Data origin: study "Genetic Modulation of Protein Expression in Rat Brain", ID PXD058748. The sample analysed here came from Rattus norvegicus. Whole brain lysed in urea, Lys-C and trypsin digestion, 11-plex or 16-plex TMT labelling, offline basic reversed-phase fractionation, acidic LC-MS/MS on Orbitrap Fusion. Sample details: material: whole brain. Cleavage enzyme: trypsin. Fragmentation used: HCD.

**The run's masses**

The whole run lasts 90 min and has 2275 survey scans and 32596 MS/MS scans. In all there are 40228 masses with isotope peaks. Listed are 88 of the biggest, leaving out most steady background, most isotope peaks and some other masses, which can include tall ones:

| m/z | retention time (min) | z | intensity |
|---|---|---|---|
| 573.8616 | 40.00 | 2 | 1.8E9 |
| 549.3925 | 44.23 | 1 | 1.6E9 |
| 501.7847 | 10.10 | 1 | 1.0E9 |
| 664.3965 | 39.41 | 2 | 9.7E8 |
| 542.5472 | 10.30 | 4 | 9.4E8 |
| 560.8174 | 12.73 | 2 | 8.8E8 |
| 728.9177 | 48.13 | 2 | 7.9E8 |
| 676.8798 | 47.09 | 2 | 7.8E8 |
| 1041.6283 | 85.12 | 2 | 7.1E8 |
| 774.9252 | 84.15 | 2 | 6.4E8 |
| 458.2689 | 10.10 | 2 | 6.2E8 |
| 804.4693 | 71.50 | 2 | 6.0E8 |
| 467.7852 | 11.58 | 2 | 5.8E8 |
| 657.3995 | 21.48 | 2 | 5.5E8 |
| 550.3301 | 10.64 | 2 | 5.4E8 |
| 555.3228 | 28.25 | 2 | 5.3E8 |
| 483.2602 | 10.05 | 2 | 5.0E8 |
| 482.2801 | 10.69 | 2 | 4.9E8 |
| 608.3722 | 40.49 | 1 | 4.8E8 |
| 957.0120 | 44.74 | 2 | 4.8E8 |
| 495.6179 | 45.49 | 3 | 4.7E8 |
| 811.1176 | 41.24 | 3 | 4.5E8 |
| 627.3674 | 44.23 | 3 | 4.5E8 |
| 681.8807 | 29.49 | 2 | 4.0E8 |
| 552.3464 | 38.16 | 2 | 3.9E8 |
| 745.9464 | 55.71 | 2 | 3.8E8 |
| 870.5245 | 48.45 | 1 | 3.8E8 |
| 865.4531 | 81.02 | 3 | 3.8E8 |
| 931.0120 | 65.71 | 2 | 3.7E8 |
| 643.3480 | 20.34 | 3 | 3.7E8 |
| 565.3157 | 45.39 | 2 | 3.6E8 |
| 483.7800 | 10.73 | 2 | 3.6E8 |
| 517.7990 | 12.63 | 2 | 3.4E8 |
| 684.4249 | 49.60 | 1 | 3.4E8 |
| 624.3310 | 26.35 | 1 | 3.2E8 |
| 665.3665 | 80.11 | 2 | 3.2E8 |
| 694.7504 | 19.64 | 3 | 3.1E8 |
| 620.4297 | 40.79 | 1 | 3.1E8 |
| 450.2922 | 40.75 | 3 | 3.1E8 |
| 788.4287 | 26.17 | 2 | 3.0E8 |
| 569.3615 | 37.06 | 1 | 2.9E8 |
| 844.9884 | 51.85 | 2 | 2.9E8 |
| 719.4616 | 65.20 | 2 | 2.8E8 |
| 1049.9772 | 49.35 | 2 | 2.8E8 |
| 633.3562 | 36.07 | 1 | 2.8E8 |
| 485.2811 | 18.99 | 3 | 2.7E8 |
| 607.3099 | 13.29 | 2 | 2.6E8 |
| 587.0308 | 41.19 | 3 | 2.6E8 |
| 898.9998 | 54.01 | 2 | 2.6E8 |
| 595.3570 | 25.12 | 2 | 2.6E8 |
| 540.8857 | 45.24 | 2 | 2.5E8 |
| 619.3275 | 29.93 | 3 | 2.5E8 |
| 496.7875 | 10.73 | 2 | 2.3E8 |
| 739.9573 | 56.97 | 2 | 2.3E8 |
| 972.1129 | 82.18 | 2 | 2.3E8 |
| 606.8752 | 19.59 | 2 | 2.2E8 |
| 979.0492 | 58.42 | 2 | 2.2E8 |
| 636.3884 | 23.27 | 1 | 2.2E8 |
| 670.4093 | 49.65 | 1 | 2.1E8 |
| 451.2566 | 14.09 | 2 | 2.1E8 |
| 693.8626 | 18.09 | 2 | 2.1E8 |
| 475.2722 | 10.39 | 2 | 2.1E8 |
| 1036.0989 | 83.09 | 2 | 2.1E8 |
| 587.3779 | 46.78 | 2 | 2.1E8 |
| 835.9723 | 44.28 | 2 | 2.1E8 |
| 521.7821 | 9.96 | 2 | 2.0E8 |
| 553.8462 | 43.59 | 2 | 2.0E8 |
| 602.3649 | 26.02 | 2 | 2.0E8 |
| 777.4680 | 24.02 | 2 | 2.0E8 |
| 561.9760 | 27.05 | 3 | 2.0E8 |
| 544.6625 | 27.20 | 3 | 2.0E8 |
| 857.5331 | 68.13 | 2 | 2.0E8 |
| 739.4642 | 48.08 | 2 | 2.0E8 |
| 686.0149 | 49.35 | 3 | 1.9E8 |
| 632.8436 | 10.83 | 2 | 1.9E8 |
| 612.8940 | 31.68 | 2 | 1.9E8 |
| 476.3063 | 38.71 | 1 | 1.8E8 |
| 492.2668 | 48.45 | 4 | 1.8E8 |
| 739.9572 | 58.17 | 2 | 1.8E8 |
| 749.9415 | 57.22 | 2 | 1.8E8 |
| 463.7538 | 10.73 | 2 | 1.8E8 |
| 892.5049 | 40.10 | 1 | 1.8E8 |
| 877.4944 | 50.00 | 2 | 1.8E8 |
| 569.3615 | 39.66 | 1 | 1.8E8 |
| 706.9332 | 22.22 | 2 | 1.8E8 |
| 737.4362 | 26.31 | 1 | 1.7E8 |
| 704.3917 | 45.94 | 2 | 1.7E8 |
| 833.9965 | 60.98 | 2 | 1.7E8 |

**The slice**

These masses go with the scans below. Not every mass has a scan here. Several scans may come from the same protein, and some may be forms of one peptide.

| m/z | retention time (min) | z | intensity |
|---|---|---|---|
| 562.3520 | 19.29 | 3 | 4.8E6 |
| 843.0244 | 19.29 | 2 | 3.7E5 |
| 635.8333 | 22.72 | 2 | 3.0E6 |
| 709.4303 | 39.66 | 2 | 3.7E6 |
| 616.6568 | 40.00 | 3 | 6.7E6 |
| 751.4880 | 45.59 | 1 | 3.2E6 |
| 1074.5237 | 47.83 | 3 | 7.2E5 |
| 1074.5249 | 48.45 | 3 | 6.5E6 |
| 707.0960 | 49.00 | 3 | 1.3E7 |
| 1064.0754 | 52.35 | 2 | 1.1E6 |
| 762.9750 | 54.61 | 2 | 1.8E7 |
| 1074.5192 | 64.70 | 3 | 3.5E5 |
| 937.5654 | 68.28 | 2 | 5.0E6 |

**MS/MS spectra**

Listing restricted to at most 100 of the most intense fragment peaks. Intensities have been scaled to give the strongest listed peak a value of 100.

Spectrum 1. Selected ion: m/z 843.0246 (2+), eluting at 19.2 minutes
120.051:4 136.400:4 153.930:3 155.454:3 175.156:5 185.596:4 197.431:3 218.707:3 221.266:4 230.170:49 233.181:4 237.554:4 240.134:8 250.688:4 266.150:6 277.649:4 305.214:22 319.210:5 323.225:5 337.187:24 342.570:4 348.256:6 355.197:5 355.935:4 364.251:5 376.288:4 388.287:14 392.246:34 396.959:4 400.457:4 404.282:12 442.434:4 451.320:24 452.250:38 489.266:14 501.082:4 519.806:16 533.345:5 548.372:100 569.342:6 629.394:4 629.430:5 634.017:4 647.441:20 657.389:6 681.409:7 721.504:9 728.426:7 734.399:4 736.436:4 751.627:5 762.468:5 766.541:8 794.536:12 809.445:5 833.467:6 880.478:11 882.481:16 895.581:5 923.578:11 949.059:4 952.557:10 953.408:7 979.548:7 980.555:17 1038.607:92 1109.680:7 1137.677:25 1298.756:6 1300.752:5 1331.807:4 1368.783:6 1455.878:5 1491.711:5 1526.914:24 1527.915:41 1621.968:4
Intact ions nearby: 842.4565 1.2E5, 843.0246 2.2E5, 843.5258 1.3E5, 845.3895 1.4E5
Matched peaks:
451.320  y1
548.372  y2
647.441  y3
762.468  y4
794.536  b2
923.578  b3
1038.607  b4
519.806  b4++
1137.677  b5
569.342  b5++
629.430  y3-H2O
766.541  a2
895.581  a3
1109.680  a5
305.214  whole tag
Match: [TMTpro]-GK[TMTpro]EDVPK[TMTpro]
Est. probability: 0.85
From: Ankyrin 2 (Ank2, A0A0G2KAS9)

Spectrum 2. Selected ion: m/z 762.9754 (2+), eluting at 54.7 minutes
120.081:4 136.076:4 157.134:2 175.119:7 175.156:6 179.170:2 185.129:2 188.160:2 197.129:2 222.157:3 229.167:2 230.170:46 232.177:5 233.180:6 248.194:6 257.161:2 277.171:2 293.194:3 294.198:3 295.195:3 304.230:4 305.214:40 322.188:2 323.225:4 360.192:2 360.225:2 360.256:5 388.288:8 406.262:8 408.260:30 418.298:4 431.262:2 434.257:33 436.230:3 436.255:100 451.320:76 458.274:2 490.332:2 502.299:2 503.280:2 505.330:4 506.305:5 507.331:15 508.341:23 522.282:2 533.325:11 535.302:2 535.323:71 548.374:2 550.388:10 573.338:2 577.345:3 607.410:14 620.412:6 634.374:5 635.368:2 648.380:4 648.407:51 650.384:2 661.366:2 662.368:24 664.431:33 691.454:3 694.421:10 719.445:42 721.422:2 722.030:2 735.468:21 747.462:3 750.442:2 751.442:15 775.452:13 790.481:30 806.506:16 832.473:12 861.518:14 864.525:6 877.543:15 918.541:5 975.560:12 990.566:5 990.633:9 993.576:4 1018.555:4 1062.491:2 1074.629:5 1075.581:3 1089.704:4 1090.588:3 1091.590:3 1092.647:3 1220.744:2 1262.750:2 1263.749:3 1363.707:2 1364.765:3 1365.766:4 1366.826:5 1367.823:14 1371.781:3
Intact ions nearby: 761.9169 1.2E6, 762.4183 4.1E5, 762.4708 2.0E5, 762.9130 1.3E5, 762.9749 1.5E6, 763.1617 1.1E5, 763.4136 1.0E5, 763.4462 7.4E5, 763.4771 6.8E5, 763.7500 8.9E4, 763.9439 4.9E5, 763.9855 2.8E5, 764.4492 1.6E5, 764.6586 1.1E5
Matched peaks:
451.320  y1
550.388  y2
607.410  y3
664.431  y4
735.468  y5
806.506  y6
877.543  y7
990.633  y8
1089.704  y9
436.255  b1
535.323  b2
648.407  b3
719.445  b4
790.481  b5
861.518  b6
918.541  b7
975.560  b8
1074.629  b9
408.260  a1
507.331  a2
620.412  a3
691.454  a4
157.134  int(LA-CO)
185.129  int(LA)
305.214  whole tag
Match: [TMTpro]-MVLAAAGGVK[TMTpro]
Est. probability: 0.99
From: Cytochrome b-c1 complex subunit 1, mitochondrial (Uqcrc1, Q68FY0)

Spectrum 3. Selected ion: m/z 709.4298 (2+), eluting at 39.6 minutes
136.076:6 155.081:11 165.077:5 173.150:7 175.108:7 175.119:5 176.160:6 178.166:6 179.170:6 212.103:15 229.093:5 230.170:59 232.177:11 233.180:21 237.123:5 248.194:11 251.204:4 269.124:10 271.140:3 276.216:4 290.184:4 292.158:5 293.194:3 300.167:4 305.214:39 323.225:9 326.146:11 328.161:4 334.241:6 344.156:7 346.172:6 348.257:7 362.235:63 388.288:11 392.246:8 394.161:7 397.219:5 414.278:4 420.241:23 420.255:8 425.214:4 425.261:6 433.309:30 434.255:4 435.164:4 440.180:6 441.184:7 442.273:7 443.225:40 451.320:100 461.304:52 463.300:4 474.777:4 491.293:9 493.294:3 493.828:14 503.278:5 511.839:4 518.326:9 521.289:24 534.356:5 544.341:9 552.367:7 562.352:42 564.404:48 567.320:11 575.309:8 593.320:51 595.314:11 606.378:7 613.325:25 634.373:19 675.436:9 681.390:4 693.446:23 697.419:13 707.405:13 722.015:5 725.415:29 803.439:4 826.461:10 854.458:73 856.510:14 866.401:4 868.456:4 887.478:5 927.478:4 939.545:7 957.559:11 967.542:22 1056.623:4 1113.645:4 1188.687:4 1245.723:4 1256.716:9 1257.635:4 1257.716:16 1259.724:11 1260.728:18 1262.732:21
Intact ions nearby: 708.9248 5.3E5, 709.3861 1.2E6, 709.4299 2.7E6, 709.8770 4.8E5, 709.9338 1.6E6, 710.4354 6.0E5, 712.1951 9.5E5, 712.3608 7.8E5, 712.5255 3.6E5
Matched peaks:
451.320  y1
564.404  y2
693.446  y3
856.510  y4
957.559  y5
1056.623  y6
362.235  b1
461.304  b2
562.352  b3
725.415  b4
854.458  b5
967.542  b6
675.436  y3-H2O
420.241  y4-NH3++
939.545  y5-H2O
544.341  b3-H2O
707.405  b4-H2O
334.241  a1
433.309  a2
534.356  a3
697.419  a4
826.461  a5
394.161  int(TYE)
136.076  Imm-Y
305.214  whole tag
Match: [TMTpro]-GVTYEIK[TMTpro]
Est. probability: 0.99
From: Roundabout guidance receptor 2 (Robo2, A0ABK0LCL0)

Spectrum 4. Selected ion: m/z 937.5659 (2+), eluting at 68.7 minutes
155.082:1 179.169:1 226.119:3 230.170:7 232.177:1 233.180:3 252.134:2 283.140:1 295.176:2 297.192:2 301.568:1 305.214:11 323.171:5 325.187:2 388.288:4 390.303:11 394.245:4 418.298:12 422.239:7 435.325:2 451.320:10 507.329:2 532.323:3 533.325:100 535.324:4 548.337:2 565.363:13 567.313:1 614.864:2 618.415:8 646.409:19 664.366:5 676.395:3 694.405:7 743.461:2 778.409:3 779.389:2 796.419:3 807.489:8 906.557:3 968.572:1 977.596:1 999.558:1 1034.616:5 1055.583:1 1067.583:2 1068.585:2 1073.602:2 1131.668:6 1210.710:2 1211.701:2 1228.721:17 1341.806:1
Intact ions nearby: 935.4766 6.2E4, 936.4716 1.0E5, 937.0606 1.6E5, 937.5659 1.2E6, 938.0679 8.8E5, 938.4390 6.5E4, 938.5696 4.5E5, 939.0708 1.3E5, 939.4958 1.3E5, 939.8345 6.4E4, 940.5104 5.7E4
Matched peaks:
451.320  y1
565.363  y2
694.405  y3
807.489  y4
906.557  y5
977.596  y6
1034.616  y7
1131.668  y8
1228.721  y9
614.864  y9++
1341.806  y10
418.298  b1
533.325  b2
646.409  b3
743.461  b4
968.572  b7
548.337  y2-NH3
676.395  y3-H2O
1210.710  y9-H2O
1211.701  y9-NH3
390.303  a1
618.415  a3
155.082  int(PG)
226.119  int(PGA)
252.134  int(PPG)
323.171  int(PPGA)
325.187  int(PGAV)
422.239  int(PPGAV)
535.324  int(PPGAVL)
567.313  int(PGAVLE)
305.214  whole tag
Match: [TMTpro]-IDIPPGAVLENK[TMTpro]
Est. probability: 0.99
From: UTP--glucose-1-phosphate uridylyltransferase (Ugp2, A0A9K3Y8H8)

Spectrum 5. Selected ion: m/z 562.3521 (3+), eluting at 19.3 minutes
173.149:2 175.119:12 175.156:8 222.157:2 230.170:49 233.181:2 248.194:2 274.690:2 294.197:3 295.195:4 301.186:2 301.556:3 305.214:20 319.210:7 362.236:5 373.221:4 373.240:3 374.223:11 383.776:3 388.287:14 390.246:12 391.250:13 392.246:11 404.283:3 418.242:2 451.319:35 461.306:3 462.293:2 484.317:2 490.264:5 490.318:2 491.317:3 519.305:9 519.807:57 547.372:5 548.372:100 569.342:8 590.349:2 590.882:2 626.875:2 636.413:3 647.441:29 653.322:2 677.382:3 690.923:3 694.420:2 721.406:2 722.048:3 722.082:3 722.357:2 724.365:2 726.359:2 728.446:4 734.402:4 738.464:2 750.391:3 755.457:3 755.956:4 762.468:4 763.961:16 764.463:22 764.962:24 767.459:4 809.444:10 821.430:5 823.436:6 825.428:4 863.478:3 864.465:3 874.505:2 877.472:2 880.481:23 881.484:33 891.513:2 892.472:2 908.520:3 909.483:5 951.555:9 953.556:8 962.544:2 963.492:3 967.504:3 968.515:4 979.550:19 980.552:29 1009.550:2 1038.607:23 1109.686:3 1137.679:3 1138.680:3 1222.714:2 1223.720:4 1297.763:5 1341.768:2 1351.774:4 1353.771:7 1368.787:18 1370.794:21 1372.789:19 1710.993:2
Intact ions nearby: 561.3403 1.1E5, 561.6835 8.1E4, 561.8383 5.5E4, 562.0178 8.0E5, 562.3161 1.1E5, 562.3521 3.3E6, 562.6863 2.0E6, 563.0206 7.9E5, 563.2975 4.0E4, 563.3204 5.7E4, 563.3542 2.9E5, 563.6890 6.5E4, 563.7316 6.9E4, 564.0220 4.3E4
Same neutral mass as scan 1, in a different charge state and at about the same time. Shared peaks include scan 1's b4, b4++, b5, b5++, y1, y2, y3 and y4.
Matched peaks:
451.319  y1
548.372  y2
274.690  y2++
647.441  y3
762.468  y4
891.513  y5
362.236  b1
462.293  b3++
1038.607  b4
519.807  b4++
1137.679  b5
569.342  b5++
373.221  y4-NH3++
1109.686  a5
677.382  int(K[TMTpro]ED)
305.214  whole tag
1138.680  b5 isotope
Match: [TMTpro]-GK[TMTpro]EDVPK[TMTpro]
Est. probability: 0.99
From: Ankyrin 2 (Ank2, A0A0G2KAS9)

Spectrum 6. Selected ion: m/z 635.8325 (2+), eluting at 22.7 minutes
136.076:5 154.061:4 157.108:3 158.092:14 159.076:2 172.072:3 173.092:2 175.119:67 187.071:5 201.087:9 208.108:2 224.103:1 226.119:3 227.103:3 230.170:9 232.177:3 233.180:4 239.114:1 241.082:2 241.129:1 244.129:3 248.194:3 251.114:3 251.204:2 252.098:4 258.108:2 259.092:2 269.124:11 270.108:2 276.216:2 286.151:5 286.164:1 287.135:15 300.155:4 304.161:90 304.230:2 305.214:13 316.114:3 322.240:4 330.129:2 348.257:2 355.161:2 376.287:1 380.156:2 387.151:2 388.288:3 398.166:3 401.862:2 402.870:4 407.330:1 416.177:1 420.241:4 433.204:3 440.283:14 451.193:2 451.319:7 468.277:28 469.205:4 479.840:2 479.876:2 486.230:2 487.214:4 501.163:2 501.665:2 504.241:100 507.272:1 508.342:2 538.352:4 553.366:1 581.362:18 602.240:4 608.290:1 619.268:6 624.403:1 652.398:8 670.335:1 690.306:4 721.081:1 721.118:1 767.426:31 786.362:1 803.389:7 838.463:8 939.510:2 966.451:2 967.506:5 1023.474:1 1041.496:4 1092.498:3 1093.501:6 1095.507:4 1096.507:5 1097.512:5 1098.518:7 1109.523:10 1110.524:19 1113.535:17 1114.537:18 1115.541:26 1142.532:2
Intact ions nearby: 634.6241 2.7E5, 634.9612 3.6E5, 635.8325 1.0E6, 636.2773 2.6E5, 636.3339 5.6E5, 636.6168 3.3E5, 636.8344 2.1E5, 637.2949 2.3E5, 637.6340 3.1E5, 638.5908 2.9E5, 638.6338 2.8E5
Matched peaks:
175.119  y1
304.161  y2
433.204  y3
504.241  y4
619.268  y5
690.306  y6
803.389  y7
468.277  b1
581.362  b2
652.398  b3
767.426  b4
838.463  b5
967.506  b6
157.108  y1-H2O
158.092  y1-NH3
286.151  y2-H2O
287.135  y2-NH3
416.177  y3-NH3
486.230  y4-H2O
487.214  y4-NH3
602.240  y5-NH3
786.362  y7-NH3
440.283  a1
553.366  a2
624.403  a3
939.510  a6
159.076  int(AD-CO)
173.092  int(AE-CO)
187.071  int(AD)
201.087  int(AE)
241.082  int(EE-H2O)
258.108  int(ADA)
259.092  int(EE)
300.155  int(LAD)
316.114  int(DAE)
330.129  int(AEE)
387.151  int(ADAE)
136.076  Imm-Y
305.214  whole tag
Match: [TMTpro]-YLADAEER
Est. probability: 0.99
From: ubiquitinyl hydrolase 1 (Otud7b, A0A0G2K5N0)

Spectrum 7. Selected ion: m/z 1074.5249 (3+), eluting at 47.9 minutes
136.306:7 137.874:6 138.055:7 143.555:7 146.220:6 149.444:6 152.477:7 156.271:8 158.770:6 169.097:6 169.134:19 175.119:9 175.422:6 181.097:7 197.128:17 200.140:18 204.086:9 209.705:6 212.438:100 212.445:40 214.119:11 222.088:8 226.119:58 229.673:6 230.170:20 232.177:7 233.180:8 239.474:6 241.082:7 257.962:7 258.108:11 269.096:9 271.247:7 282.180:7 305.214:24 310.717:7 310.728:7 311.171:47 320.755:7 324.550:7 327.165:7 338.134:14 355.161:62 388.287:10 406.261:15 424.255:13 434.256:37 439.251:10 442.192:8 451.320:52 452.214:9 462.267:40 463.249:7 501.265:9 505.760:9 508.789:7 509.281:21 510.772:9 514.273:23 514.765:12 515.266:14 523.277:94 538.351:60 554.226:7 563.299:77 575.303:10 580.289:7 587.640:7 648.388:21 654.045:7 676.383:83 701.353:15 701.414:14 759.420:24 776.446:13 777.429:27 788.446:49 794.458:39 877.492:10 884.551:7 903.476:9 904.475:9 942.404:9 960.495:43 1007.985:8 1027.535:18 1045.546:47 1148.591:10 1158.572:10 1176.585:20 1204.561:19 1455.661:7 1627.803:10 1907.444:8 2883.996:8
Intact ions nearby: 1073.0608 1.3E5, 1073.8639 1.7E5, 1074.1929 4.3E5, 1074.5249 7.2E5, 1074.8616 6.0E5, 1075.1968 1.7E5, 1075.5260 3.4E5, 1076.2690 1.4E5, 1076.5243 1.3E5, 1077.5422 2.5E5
Matched peaks:
451.320  y1
538.351  y2
701.414  y3
788.446  y4
903.476  y5
960.495  y6
1204.561  y8
1627.803  y12
434.256  b1
563.299  b2
676.383  b3
777.429  b4
759.420  b4-H2O
1045.546  b7-CH4SO
1176.585  b8-CH4SO
406.261  a1
648.388  a3
311.171  int(PVN)
338.134  int(SYS)
355.161  int(PQE)
424.255  int(PVNI)
452.214  int(PQEP)
305.214  whole tag
904.475  y5 isotope
Match: [TMTpro]-EEITM[Oxidation]QGMPQEPVNIEDGDSYSK[TMTpro]
Est. probability: 0.70
Runners-up: [TMTpro]-EEITMQGM[Oxidation]PQEPVNIEDGDSYSK[TMTpro] 0.30
Positional isomers that this scan does not fully resolve.
From: Ankyrin 2 (Ank2, A0A0G2KAS9)

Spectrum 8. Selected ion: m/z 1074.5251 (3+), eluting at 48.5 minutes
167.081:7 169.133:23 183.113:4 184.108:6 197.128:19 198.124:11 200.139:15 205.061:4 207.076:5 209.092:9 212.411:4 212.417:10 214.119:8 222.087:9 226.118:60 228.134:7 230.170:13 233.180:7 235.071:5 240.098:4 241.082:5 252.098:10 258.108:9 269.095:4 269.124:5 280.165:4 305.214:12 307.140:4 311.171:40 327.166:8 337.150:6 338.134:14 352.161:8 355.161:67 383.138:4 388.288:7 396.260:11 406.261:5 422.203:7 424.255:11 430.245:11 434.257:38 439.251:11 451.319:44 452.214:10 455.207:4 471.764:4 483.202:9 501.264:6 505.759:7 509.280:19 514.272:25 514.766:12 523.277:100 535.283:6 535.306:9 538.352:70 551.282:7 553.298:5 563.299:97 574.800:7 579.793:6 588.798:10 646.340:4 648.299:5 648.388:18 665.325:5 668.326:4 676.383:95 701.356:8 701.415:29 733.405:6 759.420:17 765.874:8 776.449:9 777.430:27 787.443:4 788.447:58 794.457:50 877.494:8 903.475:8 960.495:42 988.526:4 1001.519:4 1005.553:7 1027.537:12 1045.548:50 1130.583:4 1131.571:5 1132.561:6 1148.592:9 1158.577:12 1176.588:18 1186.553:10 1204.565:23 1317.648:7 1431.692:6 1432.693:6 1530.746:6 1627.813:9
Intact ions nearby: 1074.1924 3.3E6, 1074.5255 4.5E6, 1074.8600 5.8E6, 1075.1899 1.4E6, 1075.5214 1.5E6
Matched peaks:
451.319  y1
538.352  y2
701.415  y3
788.447  y4
903.475  y5
960.495  y6
1204.565  y8
1317.648  y9
1431.692  y10
1530.746  y11
1627.813  y12
434.257  b1
563.299  b2
676.383  b3
777.430  b4
1186.553  y8-H2O
759.420  b4-H2O
988.526  b6-CH4SO
1045.548  b7-CH4SO
1176.588  b8-CH4SO
406.261  a1
535.306  a2
648.388  a3
311.171  int(PVN)
337.150  int(PQE-H2O)
338.134  int(SYS)
355.161  int(PQE)
424.255  int(PVNI)
452.214  int(PQEP)
551.282  int(PQEPV)
553.298  int(PVNIE)
665.325  int(PQEPVN)
668.326  int(PVNIED)
305.214  whole tag
1432.693  y10 isotope
Match: [TMTpro]-EEITM[Oxidation]QGMPQEPVNIEDGDSYSK[TMTpro]
Est. probability: 0.70
Runners-up: [TMTpro]-EEITMQGM[Oxidation]PQEPVNIEDGDSYSK[TMTpro] 0.30
Positional isomers that this scan does not fully resolve.
From: Ankyrin 2 (Ank2, A0A0G2KAS9)

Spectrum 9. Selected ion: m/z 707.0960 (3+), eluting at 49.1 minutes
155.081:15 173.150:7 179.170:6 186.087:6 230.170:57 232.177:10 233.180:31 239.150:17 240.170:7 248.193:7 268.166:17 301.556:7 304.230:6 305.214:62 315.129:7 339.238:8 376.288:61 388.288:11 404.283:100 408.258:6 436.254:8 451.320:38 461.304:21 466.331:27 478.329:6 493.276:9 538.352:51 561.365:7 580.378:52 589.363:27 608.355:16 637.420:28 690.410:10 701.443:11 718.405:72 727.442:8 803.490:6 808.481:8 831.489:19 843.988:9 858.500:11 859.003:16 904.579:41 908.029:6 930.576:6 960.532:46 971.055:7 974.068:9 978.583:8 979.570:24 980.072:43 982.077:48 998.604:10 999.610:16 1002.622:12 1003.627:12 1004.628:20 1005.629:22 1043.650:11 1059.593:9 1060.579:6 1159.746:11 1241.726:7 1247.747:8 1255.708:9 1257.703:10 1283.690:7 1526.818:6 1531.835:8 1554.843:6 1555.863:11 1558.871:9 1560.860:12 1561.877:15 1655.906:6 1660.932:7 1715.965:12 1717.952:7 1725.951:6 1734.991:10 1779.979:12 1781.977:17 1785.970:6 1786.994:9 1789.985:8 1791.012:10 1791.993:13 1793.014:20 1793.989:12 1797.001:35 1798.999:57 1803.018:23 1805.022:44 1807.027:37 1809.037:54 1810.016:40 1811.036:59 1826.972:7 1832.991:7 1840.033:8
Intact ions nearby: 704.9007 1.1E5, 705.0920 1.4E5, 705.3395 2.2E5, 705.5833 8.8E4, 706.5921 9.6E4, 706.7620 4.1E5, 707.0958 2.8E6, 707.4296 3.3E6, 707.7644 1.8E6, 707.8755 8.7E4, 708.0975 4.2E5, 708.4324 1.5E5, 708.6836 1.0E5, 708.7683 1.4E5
Matched peaks:
451.320  y1
538.352  y2
637.420  y3
904.579  y6
1159.746  y8
580.378  y8++
701.443  y10++
858.500  y13++
404.283  b1
461.304  b2
589.363  b3
718.405  b4
831.489  b5
960.532  b6
1059.593  b7
608.355  b8++
1043.650  y7-NH3
376.288  a1
561.365  a3
690.410  a4
803.490  a5
268.166  int(PGI)
315.129  int(GQE)
305.214  whole tag
859.003  y13++ isotope
Match: [TMTpro]-VGQEIEVRPGIVSK[TMTpro]
Est. probability: 0.99
From: Eukaryotic translation initiation factor 2 subunit 3, X-linked (Eif2s3, P81795) (or a close relative)

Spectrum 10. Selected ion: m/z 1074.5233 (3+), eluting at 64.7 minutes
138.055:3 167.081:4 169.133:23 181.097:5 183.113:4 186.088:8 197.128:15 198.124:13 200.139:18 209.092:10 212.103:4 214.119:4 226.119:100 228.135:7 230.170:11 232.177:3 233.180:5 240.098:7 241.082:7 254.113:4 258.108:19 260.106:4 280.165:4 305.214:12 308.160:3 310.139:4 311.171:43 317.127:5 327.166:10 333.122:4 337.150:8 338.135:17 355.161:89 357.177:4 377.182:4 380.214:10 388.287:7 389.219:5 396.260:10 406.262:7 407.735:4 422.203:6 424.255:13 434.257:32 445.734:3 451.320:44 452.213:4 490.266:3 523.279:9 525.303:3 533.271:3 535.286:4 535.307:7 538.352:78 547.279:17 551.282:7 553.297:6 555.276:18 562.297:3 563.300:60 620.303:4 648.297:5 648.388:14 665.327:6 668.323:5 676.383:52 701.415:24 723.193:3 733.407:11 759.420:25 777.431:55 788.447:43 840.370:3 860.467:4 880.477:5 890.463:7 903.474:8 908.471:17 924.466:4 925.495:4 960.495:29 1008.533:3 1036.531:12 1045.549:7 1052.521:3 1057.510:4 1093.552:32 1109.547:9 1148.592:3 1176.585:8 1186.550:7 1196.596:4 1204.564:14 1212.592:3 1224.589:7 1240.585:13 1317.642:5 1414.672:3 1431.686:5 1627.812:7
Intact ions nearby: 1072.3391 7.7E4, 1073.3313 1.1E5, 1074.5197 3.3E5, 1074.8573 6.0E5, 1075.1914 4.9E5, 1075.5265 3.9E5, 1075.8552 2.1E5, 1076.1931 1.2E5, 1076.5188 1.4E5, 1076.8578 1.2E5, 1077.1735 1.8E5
Matched peaks:
451.320  y1
538.352  y2
701.415  y3
788.447  y4
903.474  y5
960.495  y6
1204.564  y8
1317.642  y9
1431.686  y10
1627.812  y12
434.257  b1
563.300  b2
676.383  b3
777.431  b4
908.471  b5
1036.531  b6
1093.552  b7
1240.585  b8
1057.510  y7-H2O
1186.550  y8-H2O
1414.672  y10-NH3
759.420  b4-H2O
890.463  b5-H2O
1176.585  b8-CH4SO
406.262  a1
535.307  a2
648.388  a3
880.477  a5
1008.533  a6
1212.592  a8
169.133  int(PV-CO)
186.088  int(QG)
197.128  int(PV)
198.124  int(PQ-CO)
200.139  int(NI-CO)
214.119  int(VN)
226.119  int(PQ)
228.135  int(NI)
240.098  int(QE-H2O)
258.108  int(QE)
260.106  int(MQ)
311.171  int(PVN)
317.127  int(MQG)
333.122  int(QGM[Oxidation])
337.150  int(PQE-H2O)
338.135  int(SYS)
355.161  int(PQE)
357.177  int(NIE)
424.255  int(PVNI)
452.213  int(PQEP)
551.282  int(PQEPV)
553.297  int(PVNIE)
665.327  int(PQEPVN)
668.323  int(PVNIED)
305.214  whole tag
Match: [TMTpro]-EEITMQGM[Oxidation]PQEPVNIEDGDSYSK[TMTpro]
Est. probability: 0.99
From: Ankyrin 2 (Ank2, A0A0G2KAS9)

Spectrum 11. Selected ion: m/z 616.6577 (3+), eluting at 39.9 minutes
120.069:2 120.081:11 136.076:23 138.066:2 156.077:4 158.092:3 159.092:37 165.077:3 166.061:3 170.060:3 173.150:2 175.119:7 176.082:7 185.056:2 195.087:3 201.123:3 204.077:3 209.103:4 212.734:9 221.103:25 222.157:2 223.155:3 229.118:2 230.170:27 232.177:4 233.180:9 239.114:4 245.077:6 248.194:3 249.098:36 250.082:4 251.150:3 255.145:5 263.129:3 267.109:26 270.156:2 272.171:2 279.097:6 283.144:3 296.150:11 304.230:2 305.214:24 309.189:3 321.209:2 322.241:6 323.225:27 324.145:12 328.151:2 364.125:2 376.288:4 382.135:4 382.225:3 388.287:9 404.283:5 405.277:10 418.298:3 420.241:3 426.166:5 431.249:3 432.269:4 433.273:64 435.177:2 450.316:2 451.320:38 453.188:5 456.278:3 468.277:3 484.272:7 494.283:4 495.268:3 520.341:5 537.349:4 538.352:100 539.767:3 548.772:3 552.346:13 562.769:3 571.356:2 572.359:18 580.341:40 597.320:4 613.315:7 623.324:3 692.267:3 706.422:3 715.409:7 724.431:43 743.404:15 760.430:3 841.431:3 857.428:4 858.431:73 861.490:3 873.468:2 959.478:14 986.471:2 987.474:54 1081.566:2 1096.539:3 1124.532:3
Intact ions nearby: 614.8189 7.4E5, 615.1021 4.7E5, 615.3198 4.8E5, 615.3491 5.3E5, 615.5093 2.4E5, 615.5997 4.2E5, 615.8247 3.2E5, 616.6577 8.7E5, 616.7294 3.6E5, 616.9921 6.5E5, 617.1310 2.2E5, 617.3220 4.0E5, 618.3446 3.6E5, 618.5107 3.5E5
Matched peaks:
451.320  y1
538.352  y2
724.431  y3
861.490  y4
431.249  y4++
433.273  b1
580.341  b2
743.404  b3
858.431  b4
987.474  b5
1124.532  b6
562.769  b6++
520.341  y2-H2O
706.422  y3-H2O
405.277  a1
552.346  a2
715.409  a3
959.478  a5
1096.539  a6
239.114  int(EH-CO)
245.077  int(DE)
249.098  int(EH-H2O)
267.109  int(EH)
279.097  int(YD)
296.150  int(HW-CO)
324.145  int(HW)
364.125  int(DEH-H2O)
382.135  int(DEH)
426.166  int(FYD)
435.177  int(EHW-H2O)
453.188  int(EHW)
120.081  Imm-F
136.076  Imm-Y
159.092  Imm-W
305.214  whole tag
Match: [TMTpro]-QFYDEHWSK[TMTpro]
Est. probability: 0.99
From: Cytoplasmic dynein 1 intermediate chain 1 (Dync1i1, Q63100)

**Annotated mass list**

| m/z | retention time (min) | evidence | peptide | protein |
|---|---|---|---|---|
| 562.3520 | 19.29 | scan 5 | [TMTpro]-GK[TMTpro]EDVPK[TMTpro] | Ank2 |
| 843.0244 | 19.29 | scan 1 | [TMTpro]-GK[TMTpro]EDVPK[TMTpro] | Ank2 |
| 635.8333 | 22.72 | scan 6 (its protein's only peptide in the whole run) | [TMTpro]-YLADAEER | Otud7b (rests on one peptide) |
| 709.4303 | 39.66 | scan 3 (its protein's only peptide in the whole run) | [TMTpro]-GVTYEIK[TMTpro] | Robo2 (rests on one peptide) |
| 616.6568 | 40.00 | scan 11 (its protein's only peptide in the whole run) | [TMTpro]-QFYDEHWSK[TMTpro] | Dync1i1 (rests on one peptide) |
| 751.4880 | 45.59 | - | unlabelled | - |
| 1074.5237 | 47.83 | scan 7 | [TMTpro]-EEITM[Oxidation]QGMPQEPVNIEDGDSYSK[TMTpro] (site uncertain) | Ank2 |
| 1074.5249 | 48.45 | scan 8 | [TMTpro]-EEITM[Oxidation]QGMPQEPVNIEDGDSYSK[TMTpro] (site uncertain) | Ank2 |
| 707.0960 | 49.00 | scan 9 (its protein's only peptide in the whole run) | [TMTpro]-VGQEIEVRPGIVSK[TMTpro] | Eif2s3 (or a close relative) (rests on one peptide) |
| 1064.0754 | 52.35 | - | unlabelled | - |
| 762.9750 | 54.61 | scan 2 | [TMTpro]-MVLAAAGGVK[TMTpro] | Uqcrc1 |
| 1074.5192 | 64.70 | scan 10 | [TMTpro]-EEITMQGM[Oxidation]PQEPVNIEDGDSYSK[TMTpro] | Ank2 |
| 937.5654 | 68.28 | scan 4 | [TMTpro]-IDIPPGAVLENK[TMTpro] | Ugp2 |

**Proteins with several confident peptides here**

- Scans 1, 5, 7, 8 and 10: 2 peptides of Ankyrin 2 (Ank2, A0A0G2KAS9). These scans cover residues 1808-1814 and 3911-3933 of its 4013 residues.